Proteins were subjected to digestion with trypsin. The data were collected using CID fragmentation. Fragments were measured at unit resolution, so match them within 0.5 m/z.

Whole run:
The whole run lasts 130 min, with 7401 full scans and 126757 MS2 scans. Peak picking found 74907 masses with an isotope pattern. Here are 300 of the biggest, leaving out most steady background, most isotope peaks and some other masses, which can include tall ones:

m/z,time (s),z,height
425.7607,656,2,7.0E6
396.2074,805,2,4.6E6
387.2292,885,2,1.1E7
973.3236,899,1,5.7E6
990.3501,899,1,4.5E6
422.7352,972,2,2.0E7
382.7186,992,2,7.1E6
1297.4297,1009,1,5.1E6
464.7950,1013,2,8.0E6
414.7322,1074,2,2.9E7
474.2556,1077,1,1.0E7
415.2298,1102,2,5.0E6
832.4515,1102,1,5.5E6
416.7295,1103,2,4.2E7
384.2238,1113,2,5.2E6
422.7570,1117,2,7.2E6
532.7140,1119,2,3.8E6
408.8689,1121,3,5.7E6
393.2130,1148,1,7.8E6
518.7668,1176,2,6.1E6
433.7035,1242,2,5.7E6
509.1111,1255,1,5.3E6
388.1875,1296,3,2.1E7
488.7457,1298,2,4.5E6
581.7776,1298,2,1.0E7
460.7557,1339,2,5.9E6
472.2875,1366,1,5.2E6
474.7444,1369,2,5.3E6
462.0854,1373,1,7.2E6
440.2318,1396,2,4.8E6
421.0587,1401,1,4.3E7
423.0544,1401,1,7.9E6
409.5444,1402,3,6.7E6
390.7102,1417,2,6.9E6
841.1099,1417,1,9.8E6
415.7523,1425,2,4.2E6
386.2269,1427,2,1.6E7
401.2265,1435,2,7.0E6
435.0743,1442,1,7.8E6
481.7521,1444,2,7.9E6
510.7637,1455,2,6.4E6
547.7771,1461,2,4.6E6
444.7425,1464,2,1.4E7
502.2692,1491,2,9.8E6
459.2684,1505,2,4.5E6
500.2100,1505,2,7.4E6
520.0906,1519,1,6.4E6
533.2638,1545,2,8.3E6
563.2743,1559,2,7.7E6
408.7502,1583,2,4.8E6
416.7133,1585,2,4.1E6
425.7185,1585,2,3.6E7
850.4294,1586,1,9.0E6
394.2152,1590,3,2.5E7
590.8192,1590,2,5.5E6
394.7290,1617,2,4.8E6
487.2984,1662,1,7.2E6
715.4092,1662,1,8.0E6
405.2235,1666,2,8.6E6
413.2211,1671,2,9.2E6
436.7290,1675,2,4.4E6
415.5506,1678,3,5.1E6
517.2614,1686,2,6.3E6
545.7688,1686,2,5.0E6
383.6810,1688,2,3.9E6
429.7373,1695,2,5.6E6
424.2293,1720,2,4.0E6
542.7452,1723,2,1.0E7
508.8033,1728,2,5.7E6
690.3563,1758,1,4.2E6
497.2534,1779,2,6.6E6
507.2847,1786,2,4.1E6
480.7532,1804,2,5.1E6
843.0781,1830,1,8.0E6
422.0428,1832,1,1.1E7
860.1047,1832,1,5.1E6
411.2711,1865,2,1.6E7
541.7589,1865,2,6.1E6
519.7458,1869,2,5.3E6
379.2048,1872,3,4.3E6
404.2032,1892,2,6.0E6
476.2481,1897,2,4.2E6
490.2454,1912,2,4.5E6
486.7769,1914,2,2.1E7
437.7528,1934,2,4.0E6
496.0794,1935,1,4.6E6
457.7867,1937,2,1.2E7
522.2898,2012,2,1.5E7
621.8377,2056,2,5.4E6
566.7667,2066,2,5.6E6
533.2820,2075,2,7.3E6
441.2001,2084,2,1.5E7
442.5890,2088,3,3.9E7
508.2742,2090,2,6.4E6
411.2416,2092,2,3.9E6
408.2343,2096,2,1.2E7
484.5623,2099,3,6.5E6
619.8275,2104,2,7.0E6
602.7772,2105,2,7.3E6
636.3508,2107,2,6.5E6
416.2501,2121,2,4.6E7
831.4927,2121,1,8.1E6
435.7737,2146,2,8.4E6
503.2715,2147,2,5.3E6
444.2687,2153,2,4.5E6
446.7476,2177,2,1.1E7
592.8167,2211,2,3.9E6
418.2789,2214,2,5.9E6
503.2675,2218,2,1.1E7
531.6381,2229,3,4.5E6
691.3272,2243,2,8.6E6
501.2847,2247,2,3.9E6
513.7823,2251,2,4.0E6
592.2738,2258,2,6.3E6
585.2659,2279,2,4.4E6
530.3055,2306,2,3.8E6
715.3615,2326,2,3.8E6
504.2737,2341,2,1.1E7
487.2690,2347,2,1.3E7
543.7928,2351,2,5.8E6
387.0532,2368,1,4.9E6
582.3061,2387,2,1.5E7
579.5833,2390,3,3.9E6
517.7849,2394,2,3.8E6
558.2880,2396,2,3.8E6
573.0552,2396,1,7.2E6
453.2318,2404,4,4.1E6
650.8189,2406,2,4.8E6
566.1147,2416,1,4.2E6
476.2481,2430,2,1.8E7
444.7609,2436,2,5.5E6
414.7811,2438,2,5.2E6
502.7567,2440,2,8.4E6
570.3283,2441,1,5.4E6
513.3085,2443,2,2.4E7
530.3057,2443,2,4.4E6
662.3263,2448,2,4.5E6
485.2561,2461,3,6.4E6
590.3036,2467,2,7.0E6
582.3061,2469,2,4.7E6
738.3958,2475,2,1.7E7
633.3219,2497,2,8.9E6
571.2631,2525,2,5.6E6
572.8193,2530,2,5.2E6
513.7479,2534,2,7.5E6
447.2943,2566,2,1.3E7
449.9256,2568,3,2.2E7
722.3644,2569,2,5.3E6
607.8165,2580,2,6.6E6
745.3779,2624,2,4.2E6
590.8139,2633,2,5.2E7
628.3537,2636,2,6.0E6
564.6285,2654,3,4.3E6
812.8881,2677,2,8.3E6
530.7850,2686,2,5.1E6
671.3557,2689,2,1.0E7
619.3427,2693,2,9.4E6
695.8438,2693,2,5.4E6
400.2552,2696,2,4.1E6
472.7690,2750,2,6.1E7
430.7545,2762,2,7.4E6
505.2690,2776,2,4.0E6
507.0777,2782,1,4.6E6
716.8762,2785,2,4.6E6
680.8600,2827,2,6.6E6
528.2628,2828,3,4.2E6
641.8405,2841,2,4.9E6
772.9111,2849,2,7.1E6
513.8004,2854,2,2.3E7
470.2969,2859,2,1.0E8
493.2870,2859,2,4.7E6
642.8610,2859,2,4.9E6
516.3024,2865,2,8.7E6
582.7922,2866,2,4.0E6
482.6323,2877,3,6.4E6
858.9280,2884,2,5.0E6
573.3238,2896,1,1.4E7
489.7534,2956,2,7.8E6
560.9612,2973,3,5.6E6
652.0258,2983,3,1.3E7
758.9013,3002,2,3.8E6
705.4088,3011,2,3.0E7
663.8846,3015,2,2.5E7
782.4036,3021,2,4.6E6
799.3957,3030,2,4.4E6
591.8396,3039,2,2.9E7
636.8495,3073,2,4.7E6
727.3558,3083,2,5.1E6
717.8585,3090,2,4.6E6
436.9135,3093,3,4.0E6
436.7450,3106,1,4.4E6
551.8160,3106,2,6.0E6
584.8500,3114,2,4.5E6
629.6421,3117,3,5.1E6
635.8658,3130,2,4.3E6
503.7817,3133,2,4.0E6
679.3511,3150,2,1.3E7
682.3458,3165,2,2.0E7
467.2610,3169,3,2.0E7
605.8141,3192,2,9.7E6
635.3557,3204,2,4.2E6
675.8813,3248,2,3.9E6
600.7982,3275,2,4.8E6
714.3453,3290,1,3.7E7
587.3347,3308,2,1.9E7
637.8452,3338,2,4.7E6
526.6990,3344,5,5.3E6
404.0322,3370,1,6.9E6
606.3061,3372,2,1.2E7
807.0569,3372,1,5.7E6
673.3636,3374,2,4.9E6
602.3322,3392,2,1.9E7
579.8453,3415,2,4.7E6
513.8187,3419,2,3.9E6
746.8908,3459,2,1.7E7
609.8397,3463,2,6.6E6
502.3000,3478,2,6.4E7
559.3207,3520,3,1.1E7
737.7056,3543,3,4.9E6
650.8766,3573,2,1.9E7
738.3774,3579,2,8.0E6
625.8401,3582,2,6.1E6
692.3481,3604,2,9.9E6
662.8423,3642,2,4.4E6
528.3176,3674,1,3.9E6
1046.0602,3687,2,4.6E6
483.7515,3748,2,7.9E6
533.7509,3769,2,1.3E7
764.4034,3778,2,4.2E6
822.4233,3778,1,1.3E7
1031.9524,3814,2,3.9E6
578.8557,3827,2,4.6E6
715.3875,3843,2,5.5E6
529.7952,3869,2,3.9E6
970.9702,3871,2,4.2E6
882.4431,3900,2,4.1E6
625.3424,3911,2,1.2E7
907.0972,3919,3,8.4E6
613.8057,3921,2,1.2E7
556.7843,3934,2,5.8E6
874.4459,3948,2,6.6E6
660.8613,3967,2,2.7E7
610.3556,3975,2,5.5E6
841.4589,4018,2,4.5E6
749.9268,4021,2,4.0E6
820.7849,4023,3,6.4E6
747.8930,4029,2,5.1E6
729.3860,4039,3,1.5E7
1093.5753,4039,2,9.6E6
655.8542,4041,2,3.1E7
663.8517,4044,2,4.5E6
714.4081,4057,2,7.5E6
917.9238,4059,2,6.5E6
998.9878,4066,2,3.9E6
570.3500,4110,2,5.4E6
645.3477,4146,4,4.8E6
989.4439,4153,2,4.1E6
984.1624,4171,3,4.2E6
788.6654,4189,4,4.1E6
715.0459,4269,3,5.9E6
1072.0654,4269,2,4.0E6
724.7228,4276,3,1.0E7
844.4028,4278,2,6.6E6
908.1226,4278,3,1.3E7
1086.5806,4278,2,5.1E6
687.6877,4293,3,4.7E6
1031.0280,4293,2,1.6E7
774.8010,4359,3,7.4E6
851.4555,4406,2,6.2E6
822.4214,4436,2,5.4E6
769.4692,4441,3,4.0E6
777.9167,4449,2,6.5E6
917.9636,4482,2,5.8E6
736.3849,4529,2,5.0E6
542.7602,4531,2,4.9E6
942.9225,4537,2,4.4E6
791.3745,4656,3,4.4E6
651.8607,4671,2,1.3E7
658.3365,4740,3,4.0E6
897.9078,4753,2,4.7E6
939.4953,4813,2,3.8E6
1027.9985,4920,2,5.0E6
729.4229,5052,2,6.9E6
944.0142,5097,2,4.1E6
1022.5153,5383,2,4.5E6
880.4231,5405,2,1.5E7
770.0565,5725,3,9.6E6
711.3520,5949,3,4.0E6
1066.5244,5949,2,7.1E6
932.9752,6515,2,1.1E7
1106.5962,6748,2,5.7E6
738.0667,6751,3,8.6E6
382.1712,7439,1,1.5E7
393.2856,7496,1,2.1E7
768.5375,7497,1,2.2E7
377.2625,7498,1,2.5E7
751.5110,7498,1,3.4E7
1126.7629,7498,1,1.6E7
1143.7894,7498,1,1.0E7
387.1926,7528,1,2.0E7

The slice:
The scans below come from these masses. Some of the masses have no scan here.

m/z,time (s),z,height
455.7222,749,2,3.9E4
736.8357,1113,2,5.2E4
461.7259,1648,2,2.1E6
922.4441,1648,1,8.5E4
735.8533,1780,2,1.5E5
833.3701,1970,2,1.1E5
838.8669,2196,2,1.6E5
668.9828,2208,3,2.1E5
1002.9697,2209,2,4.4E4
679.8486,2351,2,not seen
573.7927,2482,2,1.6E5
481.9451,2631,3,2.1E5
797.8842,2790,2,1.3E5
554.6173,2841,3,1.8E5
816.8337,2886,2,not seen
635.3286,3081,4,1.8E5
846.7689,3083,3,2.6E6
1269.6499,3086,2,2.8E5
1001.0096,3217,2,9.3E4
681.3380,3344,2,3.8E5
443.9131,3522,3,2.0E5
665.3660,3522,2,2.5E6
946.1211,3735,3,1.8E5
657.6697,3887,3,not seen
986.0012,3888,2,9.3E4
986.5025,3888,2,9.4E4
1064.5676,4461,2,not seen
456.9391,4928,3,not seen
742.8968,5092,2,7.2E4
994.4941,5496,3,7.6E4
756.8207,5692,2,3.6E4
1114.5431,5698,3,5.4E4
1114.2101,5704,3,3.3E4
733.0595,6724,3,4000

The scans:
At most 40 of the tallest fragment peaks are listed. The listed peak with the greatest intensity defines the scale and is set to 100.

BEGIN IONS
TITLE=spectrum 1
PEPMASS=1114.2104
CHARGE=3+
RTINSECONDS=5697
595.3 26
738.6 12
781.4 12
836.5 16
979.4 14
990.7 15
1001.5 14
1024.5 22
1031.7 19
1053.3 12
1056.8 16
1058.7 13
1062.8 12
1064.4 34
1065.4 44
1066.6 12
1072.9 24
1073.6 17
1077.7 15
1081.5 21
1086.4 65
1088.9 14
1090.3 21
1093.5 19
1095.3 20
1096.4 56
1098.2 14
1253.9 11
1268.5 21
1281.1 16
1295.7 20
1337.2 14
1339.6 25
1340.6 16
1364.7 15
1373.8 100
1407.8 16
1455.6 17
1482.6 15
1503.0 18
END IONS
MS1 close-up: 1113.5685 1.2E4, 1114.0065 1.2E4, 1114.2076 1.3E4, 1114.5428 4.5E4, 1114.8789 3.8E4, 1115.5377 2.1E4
Ranking: {"APTATILIDEADGASSGATNDLYDAAQLYLGSR": 0.90}
Labelled peaks:
595.3	y5
781.4	b8
836.5	y7
1001.5	y19 2+
1065.4	y21 2+
1093.5	y10
1096.4	b11
1268.5	b13
1337.2	y26 2+
1339.6	b14
1340.6	b14 M+1
1364.7	b28-H2O 2+
1373.8	b28 2+
1455.6	b29 2+

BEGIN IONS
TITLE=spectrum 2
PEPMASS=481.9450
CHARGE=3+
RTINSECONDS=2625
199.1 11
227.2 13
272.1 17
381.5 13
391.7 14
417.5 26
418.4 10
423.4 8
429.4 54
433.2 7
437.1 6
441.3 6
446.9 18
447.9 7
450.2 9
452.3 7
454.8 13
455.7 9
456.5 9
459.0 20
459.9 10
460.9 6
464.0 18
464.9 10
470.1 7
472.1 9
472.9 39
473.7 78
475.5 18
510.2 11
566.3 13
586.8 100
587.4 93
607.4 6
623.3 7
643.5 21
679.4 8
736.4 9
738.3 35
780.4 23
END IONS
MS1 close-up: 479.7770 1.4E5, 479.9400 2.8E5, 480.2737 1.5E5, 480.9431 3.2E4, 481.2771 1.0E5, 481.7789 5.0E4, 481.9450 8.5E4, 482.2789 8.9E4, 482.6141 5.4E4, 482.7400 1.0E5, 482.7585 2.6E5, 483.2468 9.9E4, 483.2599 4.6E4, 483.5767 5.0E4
Ranking: {"SALPIKPGGEVTFK": 0.70}
Labelled peaks:
272.1	b3
391.7	y11 3+
429.4	y12 3+
472.9	y9-H2O 2+
586.8	y11 2+
623.3	y5
643.5	y12 2+

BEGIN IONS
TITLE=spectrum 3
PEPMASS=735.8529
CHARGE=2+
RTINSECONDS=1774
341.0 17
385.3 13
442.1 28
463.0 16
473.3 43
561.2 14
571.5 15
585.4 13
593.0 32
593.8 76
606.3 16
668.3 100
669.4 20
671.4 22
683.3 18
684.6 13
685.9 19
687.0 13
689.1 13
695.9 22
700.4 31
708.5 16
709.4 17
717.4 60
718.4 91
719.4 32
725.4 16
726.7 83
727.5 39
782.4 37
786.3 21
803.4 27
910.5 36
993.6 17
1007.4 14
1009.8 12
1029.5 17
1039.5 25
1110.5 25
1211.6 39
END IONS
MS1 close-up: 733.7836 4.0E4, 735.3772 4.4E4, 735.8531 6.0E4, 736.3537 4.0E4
Ranking: {"MQTAEQNPEGPIR": 0.99}
Labelled peaks:
385.3	y3
442.1	y4
561.2	b5
571.5	y5
606.3	y11 2+
668.3	y6
669.4	y6 M+1
671.4	b6-H2O
726.7	prec-H2O 2+
782.4	y7
786.3	b7-NH3
803.4	b7
910.5	y8
1029.5	b9
1039.5	y9
1110.5	y10
1211.6	y11

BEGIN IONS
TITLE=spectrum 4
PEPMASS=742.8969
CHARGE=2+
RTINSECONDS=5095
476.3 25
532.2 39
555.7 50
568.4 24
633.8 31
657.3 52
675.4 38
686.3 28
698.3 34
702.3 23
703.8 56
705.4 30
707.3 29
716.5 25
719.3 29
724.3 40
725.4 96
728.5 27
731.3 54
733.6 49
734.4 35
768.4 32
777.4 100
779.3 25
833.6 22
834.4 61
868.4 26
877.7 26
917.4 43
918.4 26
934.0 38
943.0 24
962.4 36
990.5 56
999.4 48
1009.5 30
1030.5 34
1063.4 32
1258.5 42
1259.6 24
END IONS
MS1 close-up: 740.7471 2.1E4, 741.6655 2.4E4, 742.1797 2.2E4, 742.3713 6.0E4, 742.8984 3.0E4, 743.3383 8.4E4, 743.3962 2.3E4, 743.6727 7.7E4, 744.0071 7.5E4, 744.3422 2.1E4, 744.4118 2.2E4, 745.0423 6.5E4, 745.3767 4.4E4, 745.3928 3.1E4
Ranking: {"ILDILDYYLSEK": 0.90}
Labelled peaks:
476.3	y4
568.4	b5
686.3	y11 2+
733.6	prec-H2O 2+
917.4	y7
918.4	y7 M+1
1009.5	b8
1030.5	y8
1258.5	y10
1259.6	y10 M+1

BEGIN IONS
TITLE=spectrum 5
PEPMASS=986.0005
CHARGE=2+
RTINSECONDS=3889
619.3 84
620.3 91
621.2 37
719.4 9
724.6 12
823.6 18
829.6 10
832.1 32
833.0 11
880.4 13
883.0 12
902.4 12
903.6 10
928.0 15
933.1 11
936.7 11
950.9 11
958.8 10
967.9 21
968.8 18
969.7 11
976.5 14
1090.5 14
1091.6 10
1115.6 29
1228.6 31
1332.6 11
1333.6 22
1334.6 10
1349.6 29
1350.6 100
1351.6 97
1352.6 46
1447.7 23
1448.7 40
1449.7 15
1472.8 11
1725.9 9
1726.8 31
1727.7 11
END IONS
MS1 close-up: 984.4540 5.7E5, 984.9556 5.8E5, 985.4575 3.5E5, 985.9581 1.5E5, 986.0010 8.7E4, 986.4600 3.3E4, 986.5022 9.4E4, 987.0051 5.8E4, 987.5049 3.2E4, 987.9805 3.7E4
Ranking: {"IGDNVMIINVDNVQEAAR": 0.90}
Labelled peaks:
902.4	y8
1115.6	y10
1228.6	y11
1472.8	y13
1725.9	b16

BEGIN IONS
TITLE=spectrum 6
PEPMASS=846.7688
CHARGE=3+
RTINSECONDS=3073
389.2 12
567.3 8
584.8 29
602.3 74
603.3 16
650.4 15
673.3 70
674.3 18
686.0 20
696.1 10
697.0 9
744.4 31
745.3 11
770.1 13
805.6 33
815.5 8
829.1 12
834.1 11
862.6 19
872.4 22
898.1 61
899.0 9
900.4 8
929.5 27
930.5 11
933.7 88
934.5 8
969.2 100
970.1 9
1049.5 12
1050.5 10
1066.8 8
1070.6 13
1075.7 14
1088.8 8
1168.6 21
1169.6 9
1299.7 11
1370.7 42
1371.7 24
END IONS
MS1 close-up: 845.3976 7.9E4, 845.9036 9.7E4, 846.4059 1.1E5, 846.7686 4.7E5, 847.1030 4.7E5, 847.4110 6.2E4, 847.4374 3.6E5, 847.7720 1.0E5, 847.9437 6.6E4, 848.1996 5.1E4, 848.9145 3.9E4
Ranking: {"FAAVPSGGGGVAVSAAAPAAGGAAAPAAESK": 0.90}
Labelled peaks:
389.2	b4
584.8	y14 2+
602.3	y6
603.3	y6 M+1
650.4	b16 2+
673.3	y7
674.3	y7 M+1
686.0	b17 2+
744.4	y8 or b9
770.1	b19 2+
805.6	b20 2+
815.5	y9
834.1	b21 2+
862.6	b22 2+
872.4	y10
898.1	y22 2+ or b23 2+
900.4	b11
929.5	y11
930.5	y11 M+1
933.7	b24 2+
969.2	b25 2+
1066.8	y27-H2O 2+
1070.6	b13
1075.7	y27 2+
1088.8	b28 2+
1168.6	y14
1169.6	y14 M+1
1299.7	b16
1370.7	b17
1371.7	b17 M+1

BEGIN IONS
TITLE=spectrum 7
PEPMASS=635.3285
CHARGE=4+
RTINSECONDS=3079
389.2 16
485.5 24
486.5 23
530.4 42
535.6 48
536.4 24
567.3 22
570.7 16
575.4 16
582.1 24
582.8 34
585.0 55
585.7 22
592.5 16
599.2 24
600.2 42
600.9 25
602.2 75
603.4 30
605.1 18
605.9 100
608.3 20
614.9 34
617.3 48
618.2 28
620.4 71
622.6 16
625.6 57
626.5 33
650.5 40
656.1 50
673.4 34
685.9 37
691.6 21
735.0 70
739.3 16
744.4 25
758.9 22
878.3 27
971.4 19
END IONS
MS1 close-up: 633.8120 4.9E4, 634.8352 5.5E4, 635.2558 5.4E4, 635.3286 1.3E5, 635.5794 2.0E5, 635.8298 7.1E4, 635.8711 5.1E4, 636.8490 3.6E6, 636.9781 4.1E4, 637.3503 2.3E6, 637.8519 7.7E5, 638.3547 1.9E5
The same neutral mass as scan 6, in a different charge state and at about the same time. Recurring here: scan 6's b4, b16 2+, b17 2+, y6, y7 and y14 2+.
Ranking: {"FAAVPSGGGGVAVSAAAPAAGGAAAPAAESK": 0.90}
Labelled peaks:
389.2	b4
585.0	y14 2+
602.2	y6
605.9	b15-H2O 2+
614.9	b15 2+
620.4	y15 2+
650.5	b16 2+
656.1	y16 2+
673.4	y7
685.9	b17 2+
691.6	y17 2+
735.0	y18 2+
744.4	y8 or b9
971.4	b12

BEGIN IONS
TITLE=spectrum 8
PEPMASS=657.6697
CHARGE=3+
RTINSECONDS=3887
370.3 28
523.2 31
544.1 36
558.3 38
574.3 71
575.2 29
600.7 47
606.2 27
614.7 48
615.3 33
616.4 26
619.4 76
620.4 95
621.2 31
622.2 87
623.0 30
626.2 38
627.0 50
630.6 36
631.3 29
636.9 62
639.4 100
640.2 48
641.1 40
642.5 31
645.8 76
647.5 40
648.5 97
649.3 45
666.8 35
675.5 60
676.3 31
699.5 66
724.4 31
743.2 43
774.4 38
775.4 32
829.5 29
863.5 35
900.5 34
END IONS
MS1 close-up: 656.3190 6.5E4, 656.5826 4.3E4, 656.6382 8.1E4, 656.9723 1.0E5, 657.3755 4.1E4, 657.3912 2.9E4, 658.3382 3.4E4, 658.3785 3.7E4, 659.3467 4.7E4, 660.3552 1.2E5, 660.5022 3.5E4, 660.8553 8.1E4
Ranking: {"IGDNVMIINVDNVQEAAR": 0.90}
Labelled peaks:
558.3	y10 2+
574.3	y5
575.2	y5 M+1
606.2	y11-H2O 2+ or y11-NH3 2+
614.7	y11 2+
699.5	b13 2+
743.2	b7
863.5	b16 2+

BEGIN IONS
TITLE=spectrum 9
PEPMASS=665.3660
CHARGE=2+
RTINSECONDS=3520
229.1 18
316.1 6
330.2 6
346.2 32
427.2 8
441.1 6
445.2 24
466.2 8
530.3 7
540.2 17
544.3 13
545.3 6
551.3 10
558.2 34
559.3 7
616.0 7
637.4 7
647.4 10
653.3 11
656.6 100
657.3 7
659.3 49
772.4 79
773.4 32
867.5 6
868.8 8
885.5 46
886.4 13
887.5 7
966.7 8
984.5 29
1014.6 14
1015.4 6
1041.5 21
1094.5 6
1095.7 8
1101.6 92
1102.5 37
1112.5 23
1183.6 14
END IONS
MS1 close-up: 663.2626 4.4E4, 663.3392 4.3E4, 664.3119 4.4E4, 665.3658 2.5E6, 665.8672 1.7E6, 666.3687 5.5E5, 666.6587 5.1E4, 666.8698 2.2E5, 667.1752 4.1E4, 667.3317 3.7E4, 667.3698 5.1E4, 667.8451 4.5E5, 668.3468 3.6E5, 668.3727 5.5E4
Ranking: {"VESEILDVVGAAK": 0.99}
Labelled peaks:
229.1	b2
316.1	b3
330.2	y7 2+
346.2	y4
427.2	b4-H2O
445.2	y5 or b4
530.3	a5
540.2	b5-H2O
544.3	y6
551.3	y11 2+
558.2	b5
559.3	b5 M+1
616.0	y12 2+
653.3	b6-H2O
656.6	prec-H2O 2+
659.3	y7
772.4	y8
773.4	y8 M+1
885.5	y9
886.4	y9 M+1
984.5	b9
1014.6	y10
1015.4	y10 M+1
1041.5	b10
1094.5	b11-H2O
1101.6	y11
1102.5	y11 M+1
1112.5	b11
1183.6	b12

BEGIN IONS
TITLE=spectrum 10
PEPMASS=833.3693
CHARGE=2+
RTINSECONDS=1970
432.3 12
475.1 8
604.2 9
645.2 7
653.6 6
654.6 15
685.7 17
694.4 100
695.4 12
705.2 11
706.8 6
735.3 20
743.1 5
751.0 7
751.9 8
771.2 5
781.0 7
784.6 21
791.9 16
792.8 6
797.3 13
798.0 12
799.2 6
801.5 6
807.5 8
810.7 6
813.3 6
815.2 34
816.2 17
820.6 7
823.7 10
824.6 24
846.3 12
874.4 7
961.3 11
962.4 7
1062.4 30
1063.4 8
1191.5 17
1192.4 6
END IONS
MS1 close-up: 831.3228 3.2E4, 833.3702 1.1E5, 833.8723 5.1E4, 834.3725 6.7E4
Ranking: {"YDPVETDSNNVQER": 0.99}
Labelled peaks:
432.3	y3
475.1	b4
604.2	b5
645.2	y5
694.4	y12 2+
705.2	b6
751.9	y13 2+
824.6	prec-H2O 2+
846.3	y7
961.3	y8
962.4	y8 M+1
1062.4	y9
1063.4	y9 M+1
1191.5	y10
1192.4	y10 M+1

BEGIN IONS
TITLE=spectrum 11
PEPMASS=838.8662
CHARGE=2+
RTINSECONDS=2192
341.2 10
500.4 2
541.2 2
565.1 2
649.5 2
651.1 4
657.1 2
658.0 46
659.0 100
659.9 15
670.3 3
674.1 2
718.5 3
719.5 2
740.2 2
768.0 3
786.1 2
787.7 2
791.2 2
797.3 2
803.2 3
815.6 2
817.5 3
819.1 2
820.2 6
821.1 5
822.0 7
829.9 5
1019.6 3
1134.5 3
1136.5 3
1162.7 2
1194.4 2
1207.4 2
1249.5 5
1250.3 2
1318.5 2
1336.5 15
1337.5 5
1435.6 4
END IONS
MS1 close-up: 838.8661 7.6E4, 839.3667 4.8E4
Ranking: {"AAVDADDDAYEAEPPK": 0.99}
Labelled peaks:
341.2	y3
541.2	y5
658.0	b7
670.3	y6
718.5	y13 2+
768.0	y14 2+
829.9	prec-H2O 2+
1019.6	y9
1134.5	y10
1136.5	b11
1207.4	b12
1249.5	y11
1250.3	y11 M+1
1318.5	b13-H2O
1336.5	b13
1337.5	b13 M+1
1435.6	y13

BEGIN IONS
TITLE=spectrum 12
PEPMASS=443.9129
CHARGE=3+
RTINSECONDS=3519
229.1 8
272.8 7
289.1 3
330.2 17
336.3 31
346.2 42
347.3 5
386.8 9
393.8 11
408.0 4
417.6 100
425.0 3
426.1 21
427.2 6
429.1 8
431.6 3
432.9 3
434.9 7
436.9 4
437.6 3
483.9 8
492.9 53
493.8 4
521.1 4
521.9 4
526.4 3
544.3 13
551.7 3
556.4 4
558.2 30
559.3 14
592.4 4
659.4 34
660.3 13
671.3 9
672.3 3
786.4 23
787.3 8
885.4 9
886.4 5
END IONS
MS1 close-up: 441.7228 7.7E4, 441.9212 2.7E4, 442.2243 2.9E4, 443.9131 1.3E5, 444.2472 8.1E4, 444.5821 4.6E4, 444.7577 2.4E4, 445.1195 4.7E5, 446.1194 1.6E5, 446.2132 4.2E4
Same neutral mass as scan 9, in a different charge state and at about the same time. The peaks in common include scan 9's b2, b5, y4, y6, y7 and y7 2+.
Ranking: {"VESEILDVVGAAK": 0.99}
Labelled peaks:
229.1	b2
272.8	y6 2+
289.1	y3
330.2	y7 2+
336.3	b6 2+
346.2	y4
386.8	y8 2+
393.8	b7 2+
483.9	b9-H2O 2+
492.9	b9 2+
544.3	y6
558.2	b5
559.3	b5 M+1
592.4	b12 2+
659.4	y7
660.3	y7 M+1
671.3	b6
672.3	b6 M+1
786.4	b7
787.3	b7 M+1
885.4	b8 or y9

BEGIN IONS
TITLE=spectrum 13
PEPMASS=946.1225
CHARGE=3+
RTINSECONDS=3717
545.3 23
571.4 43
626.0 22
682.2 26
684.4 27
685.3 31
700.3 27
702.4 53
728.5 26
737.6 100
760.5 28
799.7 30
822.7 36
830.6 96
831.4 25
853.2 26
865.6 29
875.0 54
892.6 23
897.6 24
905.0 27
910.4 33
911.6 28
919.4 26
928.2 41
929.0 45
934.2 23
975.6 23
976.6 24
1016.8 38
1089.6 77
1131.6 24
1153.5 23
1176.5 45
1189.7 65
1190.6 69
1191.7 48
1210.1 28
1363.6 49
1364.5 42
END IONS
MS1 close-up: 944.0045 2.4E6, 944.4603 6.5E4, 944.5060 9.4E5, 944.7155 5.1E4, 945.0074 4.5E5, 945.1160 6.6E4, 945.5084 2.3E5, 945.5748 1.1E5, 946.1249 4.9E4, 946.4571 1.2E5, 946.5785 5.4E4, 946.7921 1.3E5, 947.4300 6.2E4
Ranking: {"AGDKLDQLDIYDGDTSTPVEETVEPK via the M+1 peak": 0.85}
Labelled peaks:
684.4	y6-H2O
700.3	a7
702.4	y6
728.5	b7
760.5	b14 2+
905.0	b17 2+
1176.5	y21 2+

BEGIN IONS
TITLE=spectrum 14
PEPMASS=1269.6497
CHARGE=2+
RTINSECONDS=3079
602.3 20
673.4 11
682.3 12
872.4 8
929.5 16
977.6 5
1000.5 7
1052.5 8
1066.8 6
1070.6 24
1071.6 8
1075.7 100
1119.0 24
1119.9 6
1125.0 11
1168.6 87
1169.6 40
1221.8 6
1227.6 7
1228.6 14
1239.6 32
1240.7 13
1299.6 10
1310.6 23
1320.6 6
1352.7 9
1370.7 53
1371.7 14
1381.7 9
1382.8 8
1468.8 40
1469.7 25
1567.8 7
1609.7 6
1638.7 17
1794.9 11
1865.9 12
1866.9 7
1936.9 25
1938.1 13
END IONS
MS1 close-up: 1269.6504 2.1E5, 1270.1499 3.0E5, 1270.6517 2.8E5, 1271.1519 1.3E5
The same neutral mass as scan 6, in a different charge state and at about the same time. The peaks in common include scan 6's b16, b17, y6, y7, y10, y11, y14 and y27 2+.
Ranking: {"FAAVPSGGGGVAVSAAAPAAGGAAAPAAESK": 0.99}
Labelled peaks:
602.3	y6
673.4	y7
682.3	y17-H2O 2+
872.4	y10
929.5	y11
1000.5	y12
1052.5	b13-H2O
1070.6	b13
1071.6	y13
1075.7	y27 2+
1125.0	y28 2+
1168.6	y14
1169.6	y14 M+1
1221.8	y15-H2O
1228.6	b15
1239.6	y15
1240.7	y15 M+1
1299.6	b16
1310.6	y16
1352.7	b17-H2O
1370.7	b17
1371.7	b17 M+1
1381.7	y17
1382.8	y17 M+1
1468.8	y18
1469.7	y18 M+1
1567.8	y19
1609.7	b20
1638.7	y20
1794.9	y22 or b23
1865.9	b24
1866.9	b24 M+1
1936.9	b25
1938.1	b25 M+1

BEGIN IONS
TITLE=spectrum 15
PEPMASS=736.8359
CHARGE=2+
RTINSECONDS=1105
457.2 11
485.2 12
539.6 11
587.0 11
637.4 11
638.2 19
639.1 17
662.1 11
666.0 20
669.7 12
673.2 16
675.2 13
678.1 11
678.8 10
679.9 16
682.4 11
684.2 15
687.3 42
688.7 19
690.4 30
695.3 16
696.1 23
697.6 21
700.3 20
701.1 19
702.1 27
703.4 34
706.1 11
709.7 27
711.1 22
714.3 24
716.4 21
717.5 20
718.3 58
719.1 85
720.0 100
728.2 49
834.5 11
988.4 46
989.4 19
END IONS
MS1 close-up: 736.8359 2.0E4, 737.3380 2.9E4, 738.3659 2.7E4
Ranking: {"AANNNPNSGGGGGVMR": 0.90}
Labelled peaks:
457.2	a5
485.2	b5
666.0	y14 2+
690.4	y8
696.1	b7
728.2	prec-H2O 2+
988.4	y11
989.4	y11 M+1

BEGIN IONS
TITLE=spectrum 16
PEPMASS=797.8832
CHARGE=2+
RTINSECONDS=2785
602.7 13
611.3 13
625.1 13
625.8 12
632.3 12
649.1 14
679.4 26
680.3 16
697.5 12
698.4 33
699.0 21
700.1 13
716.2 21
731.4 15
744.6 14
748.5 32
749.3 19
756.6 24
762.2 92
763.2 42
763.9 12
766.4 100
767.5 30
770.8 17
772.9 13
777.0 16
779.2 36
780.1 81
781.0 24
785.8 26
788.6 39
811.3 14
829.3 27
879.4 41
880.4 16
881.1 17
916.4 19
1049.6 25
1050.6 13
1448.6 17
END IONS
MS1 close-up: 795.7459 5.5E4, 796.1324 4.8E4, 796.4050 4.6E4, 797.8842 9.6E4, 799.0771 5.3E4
Ranking: {"EASEEGLISSSQMVK": 0.90}
Labelled peaks:
679.4	y6
716.2	b7
766.4	y7
767.5	y7 M+1
788.6	prec-H2O 2+
811.3	b8-H2O
829.3	b8
879.4	y8
880.4	y8 M+1
916.4	b9
1049.6	y10
1050.6	y10 M+1
1448.6	b14

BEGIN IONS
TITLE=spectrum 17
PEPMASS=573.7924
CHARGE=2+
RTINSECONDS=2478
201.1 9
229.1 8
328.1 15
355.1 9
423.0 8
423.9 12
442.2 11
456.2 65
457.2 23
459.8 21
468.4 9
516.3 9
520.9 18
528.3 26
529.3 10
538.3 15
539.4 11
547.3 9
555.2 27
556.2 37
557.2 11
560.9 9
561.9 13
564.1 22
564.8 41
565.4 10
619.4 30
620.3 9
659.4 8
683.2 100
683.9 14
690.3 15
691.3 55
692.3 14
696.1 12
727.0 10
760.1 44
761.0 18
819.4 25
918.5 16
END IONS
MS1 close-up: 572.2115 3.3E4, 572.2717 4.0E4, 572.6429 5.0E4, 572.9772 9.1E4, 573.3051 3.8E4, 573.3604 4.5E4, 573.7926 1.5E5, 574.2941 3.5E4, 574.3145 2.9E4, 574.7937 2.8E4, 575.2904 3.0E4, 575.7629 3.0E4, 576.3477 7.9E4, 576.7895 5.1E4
Ranking: {"DIVEAYPSPR": 0.99}
Labelled peaks:
201.1	a2
229.1	b2
328.1	b3
456.2	y4
457.2	b4
459.8	y8 2+
516.3	y9 2+
528.3	b5
529.3	b5 M+1
564.8	prec-H2O 2+
619.4	y5
620.3	y5 M+1
690.3	y6
691.3	b6
692.3	b6 M+1
819.4	y7
918.5	y8

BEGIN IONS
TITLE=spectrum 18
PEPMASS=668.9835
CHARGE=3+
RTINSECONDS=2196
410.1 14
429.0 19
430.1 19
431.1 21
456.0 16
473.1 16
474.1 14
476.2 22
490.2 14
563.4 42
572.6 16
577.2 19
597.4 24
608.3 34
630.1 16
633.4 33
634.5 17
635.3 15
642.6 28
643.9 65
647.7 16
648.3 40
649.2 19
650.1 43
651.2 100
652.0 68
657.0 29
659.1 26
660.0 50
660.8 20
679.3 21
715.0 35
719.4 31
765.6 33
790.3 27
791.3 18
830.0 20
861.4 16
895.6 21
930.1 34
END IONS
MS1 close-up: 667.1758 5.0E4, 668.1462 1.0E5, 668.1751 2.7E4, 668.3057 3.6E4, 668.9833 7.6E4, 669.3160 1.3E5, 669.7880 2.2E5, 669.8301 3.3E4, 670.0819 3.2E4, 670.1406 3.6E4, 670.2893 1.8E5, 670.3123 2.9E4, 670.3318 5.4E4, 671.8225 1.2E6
Ranking: {"KDAAEGQESEVAAAATEEAK": 0.90}
Labelled peaks:
476.2	y4
577.2	y5
608.3	b12 2+
643.9	b13 2+
648.3	y6
649.2	y6 M+1
679.3	b14 2+
715.0	b15 2+
719.4	y7
765.6	b16 2+
790.3	y8
791.3	y8 M+1
830.0	b17 2+
861.4	y9
930.1	b19 2+

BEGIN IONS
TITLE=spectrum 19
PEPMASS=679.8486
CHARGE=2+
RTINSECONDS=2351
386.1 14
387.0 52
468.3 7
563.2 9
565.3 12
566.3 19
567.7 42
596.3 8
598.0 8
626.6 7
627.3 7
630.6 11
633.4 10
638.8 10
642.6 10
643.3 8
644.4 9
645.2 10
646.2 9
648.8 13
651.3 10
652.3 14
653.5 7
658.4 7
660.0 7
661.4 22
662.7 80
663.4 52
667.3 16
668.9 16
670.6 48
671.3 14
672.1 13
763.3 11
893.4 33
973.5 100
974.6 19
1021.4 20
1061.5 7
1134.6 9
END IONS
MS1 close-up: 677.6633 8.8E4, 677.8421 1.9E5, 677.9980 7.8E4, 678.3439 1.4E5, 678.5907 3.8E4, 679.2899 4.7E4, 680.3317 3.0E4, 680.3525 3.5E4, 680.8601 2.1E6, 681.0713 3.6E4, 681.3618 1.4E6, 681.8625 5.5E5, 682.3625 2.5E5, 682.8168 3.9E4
Ranking: {"ILAGLQAEGDESR": 0.90}
Labelled peaks:
468.3	b5
563.2	y5
596.3	b6
667.3	b7
670.6	prec-H2O 2+
763.3	y7
1061.5	y10

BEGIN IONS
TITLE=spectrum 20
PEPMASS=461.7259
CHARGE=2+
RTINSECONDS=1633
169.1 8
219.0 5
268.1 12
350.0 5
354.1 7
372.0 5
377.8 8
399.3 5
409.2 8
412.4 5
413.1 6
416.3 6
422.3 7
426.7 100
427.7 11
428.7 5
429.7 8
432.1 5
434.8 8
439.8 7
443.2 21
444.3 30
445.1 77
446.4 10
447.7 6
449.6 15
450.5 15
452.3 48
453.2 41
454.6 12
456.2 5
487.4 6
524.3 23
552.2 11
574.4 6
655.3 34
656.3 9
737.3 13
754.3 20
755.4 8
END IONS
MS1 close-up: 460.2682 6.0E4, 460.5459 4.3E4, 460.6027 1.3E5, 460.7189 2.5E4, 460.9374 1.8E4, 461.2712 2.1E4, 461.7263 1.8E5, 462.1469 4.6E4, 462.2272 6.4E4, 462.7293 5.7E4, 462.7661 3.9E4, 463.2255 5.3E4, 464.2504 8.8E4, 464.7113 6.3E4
Ranking: {"APVMAYDR": 0.85}
Labelled peaks:
169.1	b2
268.1	b3
377.8	y6 2+
399.3	b4
426.7	y7 2+
524.3	y4
655.3	y5
656.3	y5 M+1
737.3	y6-NH3
754.3	y6
755.4	y6 M+1

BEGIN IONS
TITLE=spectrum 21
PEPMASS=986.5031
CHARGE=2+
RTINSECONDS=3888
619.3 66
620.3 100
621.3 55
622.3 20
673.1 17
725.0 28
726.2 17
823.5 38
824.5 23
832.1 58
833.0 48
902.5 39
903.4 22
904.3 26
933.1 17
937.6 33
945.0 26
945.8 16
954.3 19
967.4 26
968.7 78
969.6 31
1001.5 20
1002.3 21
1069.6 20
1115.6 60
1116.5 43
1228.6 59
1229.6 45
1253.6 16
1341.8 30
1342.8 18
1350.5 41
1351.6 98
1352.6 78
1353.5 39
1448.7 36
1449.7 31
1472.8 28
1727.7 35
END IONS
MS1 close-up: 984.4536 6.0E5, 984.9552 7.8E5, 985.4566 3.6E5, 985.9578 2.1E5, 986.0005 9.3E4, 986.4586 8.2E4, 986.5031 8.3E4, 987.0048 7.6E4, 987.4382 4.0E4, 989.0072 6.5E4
Ranking: {"IGDNVMIINVDNVQEAAR via the M+1 peak": 0.90}
Labelled peaks:
726.2	b7-NH3
902.5	y8
903.4	y8 M+1
1001.5	y9
1069.6	b10
1115.6	y10
1116.5	y10 M+1
1228.6	y11
1229.6	y11 M+1
1341.8	y12
1342.8	y12 M+1
1472.8	y13

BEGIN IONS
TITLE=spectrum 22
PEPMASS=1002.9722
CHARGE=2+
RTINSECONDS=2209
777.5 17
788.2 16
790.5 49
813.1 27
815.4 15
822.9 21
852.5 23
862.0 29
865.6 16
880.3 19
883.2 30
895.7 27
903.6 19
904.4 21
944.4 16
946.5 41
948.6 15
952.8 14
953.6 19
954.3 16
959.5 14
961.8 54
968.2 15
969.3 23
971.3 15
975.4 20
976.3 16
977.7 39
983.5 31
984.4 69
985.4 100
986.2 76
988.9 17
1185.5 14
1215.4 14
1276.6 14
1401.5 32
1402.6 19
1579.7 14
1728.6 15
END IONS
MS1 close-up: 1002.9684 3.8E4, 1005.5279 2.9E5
Ranking: {"KDAAEGQESEVAAAATEEAK": 0.60}
Labelled peaks:
790.5	y8
1215.4	b12

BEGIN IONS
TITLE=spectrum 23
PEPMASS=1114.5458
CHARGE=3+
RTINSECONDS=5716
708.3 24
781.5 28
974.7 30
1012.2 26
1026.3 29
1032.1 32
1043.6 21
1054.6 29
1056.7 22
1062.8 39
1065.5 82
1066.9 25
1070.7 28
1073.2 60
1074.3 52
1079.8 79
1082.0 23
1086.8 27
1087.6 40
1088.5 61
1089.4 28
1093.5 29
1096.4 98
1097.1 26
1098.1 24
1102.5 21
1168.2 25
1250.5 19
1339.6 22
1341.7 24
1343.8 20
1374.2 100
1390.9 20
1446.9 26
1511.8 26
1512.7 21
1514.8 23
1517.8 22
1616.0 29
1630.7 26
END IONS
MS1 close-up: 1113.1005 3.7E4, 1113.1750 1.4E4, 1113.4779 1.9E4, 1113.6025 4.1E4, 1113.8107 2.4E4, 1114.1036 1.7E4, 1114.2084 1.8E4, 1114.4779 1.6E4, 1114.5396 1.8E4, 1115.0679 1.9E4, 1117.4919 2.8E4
Ranking: {"APTATILIDEADGASSGATNDLYDAAQLYLGSR via the M+1 peak": 0.60}
Labelled peaks:
708.3	y6
781.5	b8
1056.7	y21-H2O 2+
1065.5	y21 2+
1093.5	y10
1096.4	b11
1250.5	b13-H2O
1339.6	b14
1511.8	b30 2+

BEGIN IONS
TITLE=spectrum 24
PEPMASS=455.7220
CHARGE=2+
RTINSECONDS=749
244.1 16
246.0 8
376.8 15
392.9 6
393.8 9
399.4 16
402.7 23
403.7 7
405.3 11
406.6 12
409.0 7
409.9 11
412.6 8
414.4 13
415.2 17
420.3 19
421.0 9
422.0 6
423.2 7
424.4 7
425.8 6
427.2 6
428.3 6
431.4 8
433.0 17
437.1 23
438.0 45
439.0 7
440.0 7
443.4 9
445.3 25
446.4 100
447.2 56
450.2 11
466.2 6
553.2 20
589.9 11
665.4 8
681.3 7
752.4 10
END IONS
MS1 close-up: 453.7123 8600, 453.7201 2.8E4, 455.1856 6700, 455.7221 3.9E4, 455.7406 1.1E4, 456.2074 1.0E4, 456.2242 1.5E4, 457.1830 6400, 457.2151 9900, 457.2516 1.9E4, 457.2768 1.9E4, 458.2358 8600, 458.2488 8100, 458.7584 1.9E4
Ranking: {"SAAGASYQR": 0.75}
Labelled peaks:
376.8	y7 2+
427.2	b6-H2O
445.3	b6
446.4	prec-H2O 2+
466.2	y3
553.2	y4
681.3	y6
752.4	y7

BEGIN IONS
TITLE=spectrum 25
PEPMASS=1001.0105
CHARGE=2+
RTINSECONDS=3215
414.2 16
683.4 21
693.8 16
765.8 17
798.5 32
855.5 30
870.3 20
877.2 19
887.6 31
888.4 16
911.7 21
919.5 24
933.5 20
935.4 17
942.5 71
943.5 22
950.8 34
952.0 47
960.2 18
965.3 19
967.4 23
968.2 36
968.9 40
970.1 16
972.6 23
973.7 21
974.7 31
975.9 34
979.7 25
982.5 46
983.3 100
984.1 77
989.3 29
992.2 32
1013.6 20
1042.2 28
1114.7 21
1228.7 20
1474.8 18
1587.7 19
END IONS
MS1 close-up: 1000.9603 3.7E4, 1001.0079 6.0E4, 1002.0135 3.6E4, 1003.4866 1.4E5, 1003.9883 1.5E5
Ranking: {"LIEDSTNNTASGN(deam)GVLGPIK": 0.98}
Labelled peaks:
414.2	y4
683.4	y7
765.8	y16 2+
798.5	y8
855.5	y9
870.3	b8-NH3
887.6	b8
935.4	y19-H2O 2+
942.5	y10
943.5	y10 M+1
992.2	prec-H2O 2+
1013.6	y11
1114.7	y12
1228.7	y13
1474.8	b15
1587.7	b16

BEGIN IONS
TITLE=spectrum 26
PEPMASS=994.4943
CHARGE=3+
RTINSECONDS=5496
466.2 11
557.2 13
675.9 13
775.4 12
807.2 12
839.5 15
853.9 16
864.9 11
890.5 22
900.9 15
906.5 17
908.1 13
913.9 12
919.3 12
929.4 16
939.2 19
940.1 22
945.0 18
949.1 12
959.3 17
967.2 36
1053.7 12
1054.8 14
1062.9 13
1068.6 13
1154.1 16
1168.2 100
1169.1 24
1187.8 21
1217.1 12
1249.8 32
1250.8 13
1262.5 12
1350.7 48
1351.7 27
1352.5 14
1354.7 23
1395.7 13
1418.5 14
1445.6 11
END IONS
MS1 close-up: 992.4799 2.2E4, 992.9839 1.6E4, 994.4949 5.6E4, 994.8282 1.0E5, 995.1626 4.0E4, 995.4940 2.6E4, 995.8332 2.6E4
Ranking: {"EQLIYPLTADQETEPLSYDGMVDLLK": 0.90}
Labelled peaks:
466.2	b4-H2O
675.9	y12 2+
775.4	y7
839.5	b7-H2O
864.9	b15 2+
890.5	y8
919.3	y16 2+
1053.7	y9
1062.9	y19 2+
1168.2	y21 2+
1249.8	y22 2+
1350.7	y12
1351.7	y12 M+1
1418.5	b25 2+ or y25-NH3 2+

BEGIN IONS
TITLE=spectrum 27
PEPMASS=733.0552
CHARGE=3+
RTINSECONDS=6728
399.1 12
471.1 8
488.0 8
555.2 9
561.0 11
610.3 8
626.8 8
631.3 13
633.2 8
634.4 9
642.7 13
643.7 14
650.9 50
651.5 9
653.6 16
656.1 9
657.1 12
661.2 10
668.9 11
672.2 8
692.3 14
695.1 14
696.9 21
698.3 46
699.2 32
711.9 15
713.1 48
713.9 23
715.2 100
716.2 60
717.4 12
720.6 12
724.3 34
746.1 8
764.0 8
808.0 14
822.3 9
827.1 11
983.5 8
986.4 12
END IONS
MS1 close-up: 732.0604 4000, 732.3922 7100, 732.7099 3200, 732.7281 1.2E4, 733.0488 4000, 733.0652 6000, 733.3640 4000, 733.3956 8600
Ranking: not identified

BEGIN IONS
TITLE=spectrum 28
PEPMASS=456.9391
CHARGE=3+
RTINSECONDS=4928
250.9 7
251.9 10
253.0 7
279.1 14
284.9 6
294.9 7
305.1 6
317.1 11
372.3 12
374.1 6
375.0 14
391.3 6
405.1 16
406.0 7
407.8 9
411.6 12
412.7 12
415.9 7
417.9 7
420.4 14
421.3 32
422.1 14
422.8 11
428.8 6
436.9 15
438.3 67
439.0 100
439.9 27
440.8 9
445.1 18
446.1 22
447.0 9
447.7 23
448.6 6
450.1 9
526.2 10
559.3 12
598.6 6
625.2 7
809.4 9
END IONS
Ranking: {"ANVAGLVALLEAAR via the M+1 peak": 0.99}
Labelled peaks:
317.1	y3
372.3	y7 2+
405.1	b9 2+
421.3	y8 2+
446.1	y4
447.0	y4 M+1
526.2	b6
559.3	y5
625.2	b7
809.4	b9

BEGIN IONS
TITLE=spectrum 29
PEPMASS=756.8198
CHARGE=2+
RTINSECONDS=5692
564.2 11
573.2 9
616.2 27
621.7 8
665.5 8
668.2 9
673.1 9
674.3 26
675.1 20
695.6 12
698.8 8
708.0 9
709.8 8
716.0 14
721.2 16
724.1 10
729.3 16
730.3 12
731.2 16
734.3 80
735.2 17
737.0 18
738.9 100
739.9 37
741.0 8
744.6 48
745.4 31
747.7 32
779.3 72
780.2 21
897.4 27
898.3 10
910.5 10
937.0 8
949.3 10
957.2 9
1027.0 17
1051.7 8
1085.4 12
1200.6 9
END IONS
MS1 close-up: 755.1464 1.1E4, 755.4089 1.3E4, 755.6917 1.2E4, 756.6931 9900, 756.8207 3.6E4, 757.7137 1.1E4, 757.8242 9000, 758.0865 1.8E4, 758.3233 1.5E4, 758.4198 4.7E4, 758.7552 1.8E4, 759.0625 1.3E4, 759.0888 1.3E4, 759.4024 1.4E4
Ranking: {"YDPSTGIYGMDFF": 0.99}
Labelled peaks:
564.2	b5
616.2	y5
734.3	b7
735.2	b7 M+1
747.7	prec-H2O 2+
779.3	y6
780.2	y6 M+1
897.4	b8
898.3	b8 M+1
949.3	y8
1085.4	b10

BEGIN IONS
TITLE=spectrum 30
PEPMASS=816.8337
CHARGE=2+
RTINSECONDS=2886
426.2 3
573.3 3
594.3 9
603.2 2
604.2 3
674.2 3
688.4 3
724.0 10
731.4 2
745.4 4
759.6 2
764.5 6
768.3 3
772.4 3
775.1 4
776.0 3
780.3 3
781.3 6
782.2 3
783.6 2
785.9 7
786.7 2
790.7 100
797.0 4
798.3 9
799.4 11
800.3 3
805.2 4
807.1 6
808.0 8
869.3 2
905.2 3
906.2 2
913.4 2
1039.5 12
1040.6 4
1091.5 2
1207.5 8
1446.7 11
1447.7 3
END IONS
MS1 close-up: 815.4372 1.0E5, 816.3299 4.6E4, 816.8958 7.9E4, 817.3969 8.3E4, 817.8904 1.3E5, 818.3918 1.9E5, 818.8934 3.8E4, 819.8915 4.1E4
Ranking: {"FYDDADC(cam)AANWQR via the M+1 peak": 0.80}
Labelled peaks:
426.2	b3
594.3	b5-H2O
603.2	y4
674.2	y5
745.4	y6
869.3	b7-H2O
1091.5	y9

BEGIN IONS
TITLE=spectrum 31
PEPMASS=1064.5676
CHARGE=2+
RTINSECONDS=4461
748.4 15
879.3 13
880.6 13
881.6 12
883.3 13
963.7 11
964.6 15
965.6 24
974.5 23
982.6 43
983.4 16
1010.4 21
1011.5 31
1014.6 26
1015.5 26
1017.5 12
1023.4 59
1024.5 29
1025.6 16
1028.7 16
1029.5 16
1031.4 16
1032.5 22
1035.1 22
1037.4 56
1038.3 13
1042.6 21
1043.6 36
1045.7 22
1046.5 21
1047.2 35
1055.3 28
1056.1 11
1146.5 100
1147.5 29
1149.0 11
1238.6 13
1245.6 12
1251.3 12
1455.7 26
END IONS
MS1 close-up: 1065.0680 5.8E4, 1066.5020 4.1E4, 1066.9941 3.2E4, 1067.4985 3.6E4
Ranking: {"QIGITC(cam)PIVPGIMPINNYK": 0.90}
Labelled peaks:
748.4	y6
879.3	y7
883.3	b8
964.6	b9-H2O
974.5	y8-H2O
982.6	b9
983.4	b9 M+1
1032.5	y9-NH3
1146.5	y10
1147.5	y10 M+1
1245.6	y11
1455.7	y13

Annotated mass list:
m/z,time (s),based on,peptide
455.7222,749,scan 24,SAAGASYQR (uncertain)
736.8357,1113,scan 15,AANNNPNSGGGGGVMR
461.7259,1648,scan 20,APVMAYDR
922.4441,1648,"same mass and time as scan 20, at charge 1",APVMAYDR
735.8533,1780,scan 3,MQTAEQNPEGPIR
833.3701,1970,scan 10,YDPVETDSNNVQER
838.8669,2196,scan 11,AAVDADDDAYEAEPPK
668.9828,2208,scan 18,KDAAEGQESEVAAAATEEAK
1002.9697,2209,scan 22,KDAAEGQESEVAAAATEEAK (uncertain)
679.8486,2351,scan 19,ILAGLQAEGDESR
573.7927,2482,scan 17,DIVEAYPSPR
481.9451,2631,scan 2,SALPIKPGGEVTFK (uncertain)
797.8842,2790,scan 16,EASEEGLISSSQMVK
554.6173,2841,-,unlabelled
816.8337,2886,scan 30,FYDDADC(cam)AANWQR via the M+1 peak (uncertain)
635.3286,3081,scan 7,FAAVPSGGGGVAVSAAAPAAGGAAAPAAESK
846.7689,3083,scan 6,FAAVPSGGGGVAVSAAAPAAGGAAAPAAESK
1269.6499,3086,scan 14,FAAVPSGGGGVAVSAAAPAAGGAAAPAAESK
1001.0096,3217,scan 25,LIEDSTNNTASGN(deam)GVLGPIK
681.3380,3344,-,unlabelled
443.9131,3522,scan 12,VESEILDVVGAAK
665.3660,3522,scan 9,VESEILDVVGAAK
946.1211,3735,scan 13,AGDKLDQLDIYDGDTSTPVEETVEPK via the M+1 peak
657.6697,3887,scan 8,IGDNVMIINVDNVQEAAR
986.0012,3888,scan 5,IGDNVMIINVDNVQEAAR
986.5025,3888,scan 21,IGDNVMIINVDNVQEAAR via the M+1 peak
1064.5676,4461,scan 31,QIGITC(cam)PIVPGIMPINNYK
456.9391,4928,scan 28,ANVAGLVALLEAAR via the M+1 peak
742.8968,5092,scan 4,ILDILDYYLSEK
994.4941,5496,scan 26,EQLIYPLTADQETEPLSYDGMVDLLK
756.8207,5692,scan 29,YDPSTGIYGMDFF
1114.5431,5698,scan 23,APTATILIDEADGASSGATNDLYDAAQLYLGSR via the M+1 peak (uncertain)
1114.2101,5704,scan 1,APTATILIDEADGASSGATNDLYDAAQLYLGSR
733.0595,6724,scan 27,unlabelled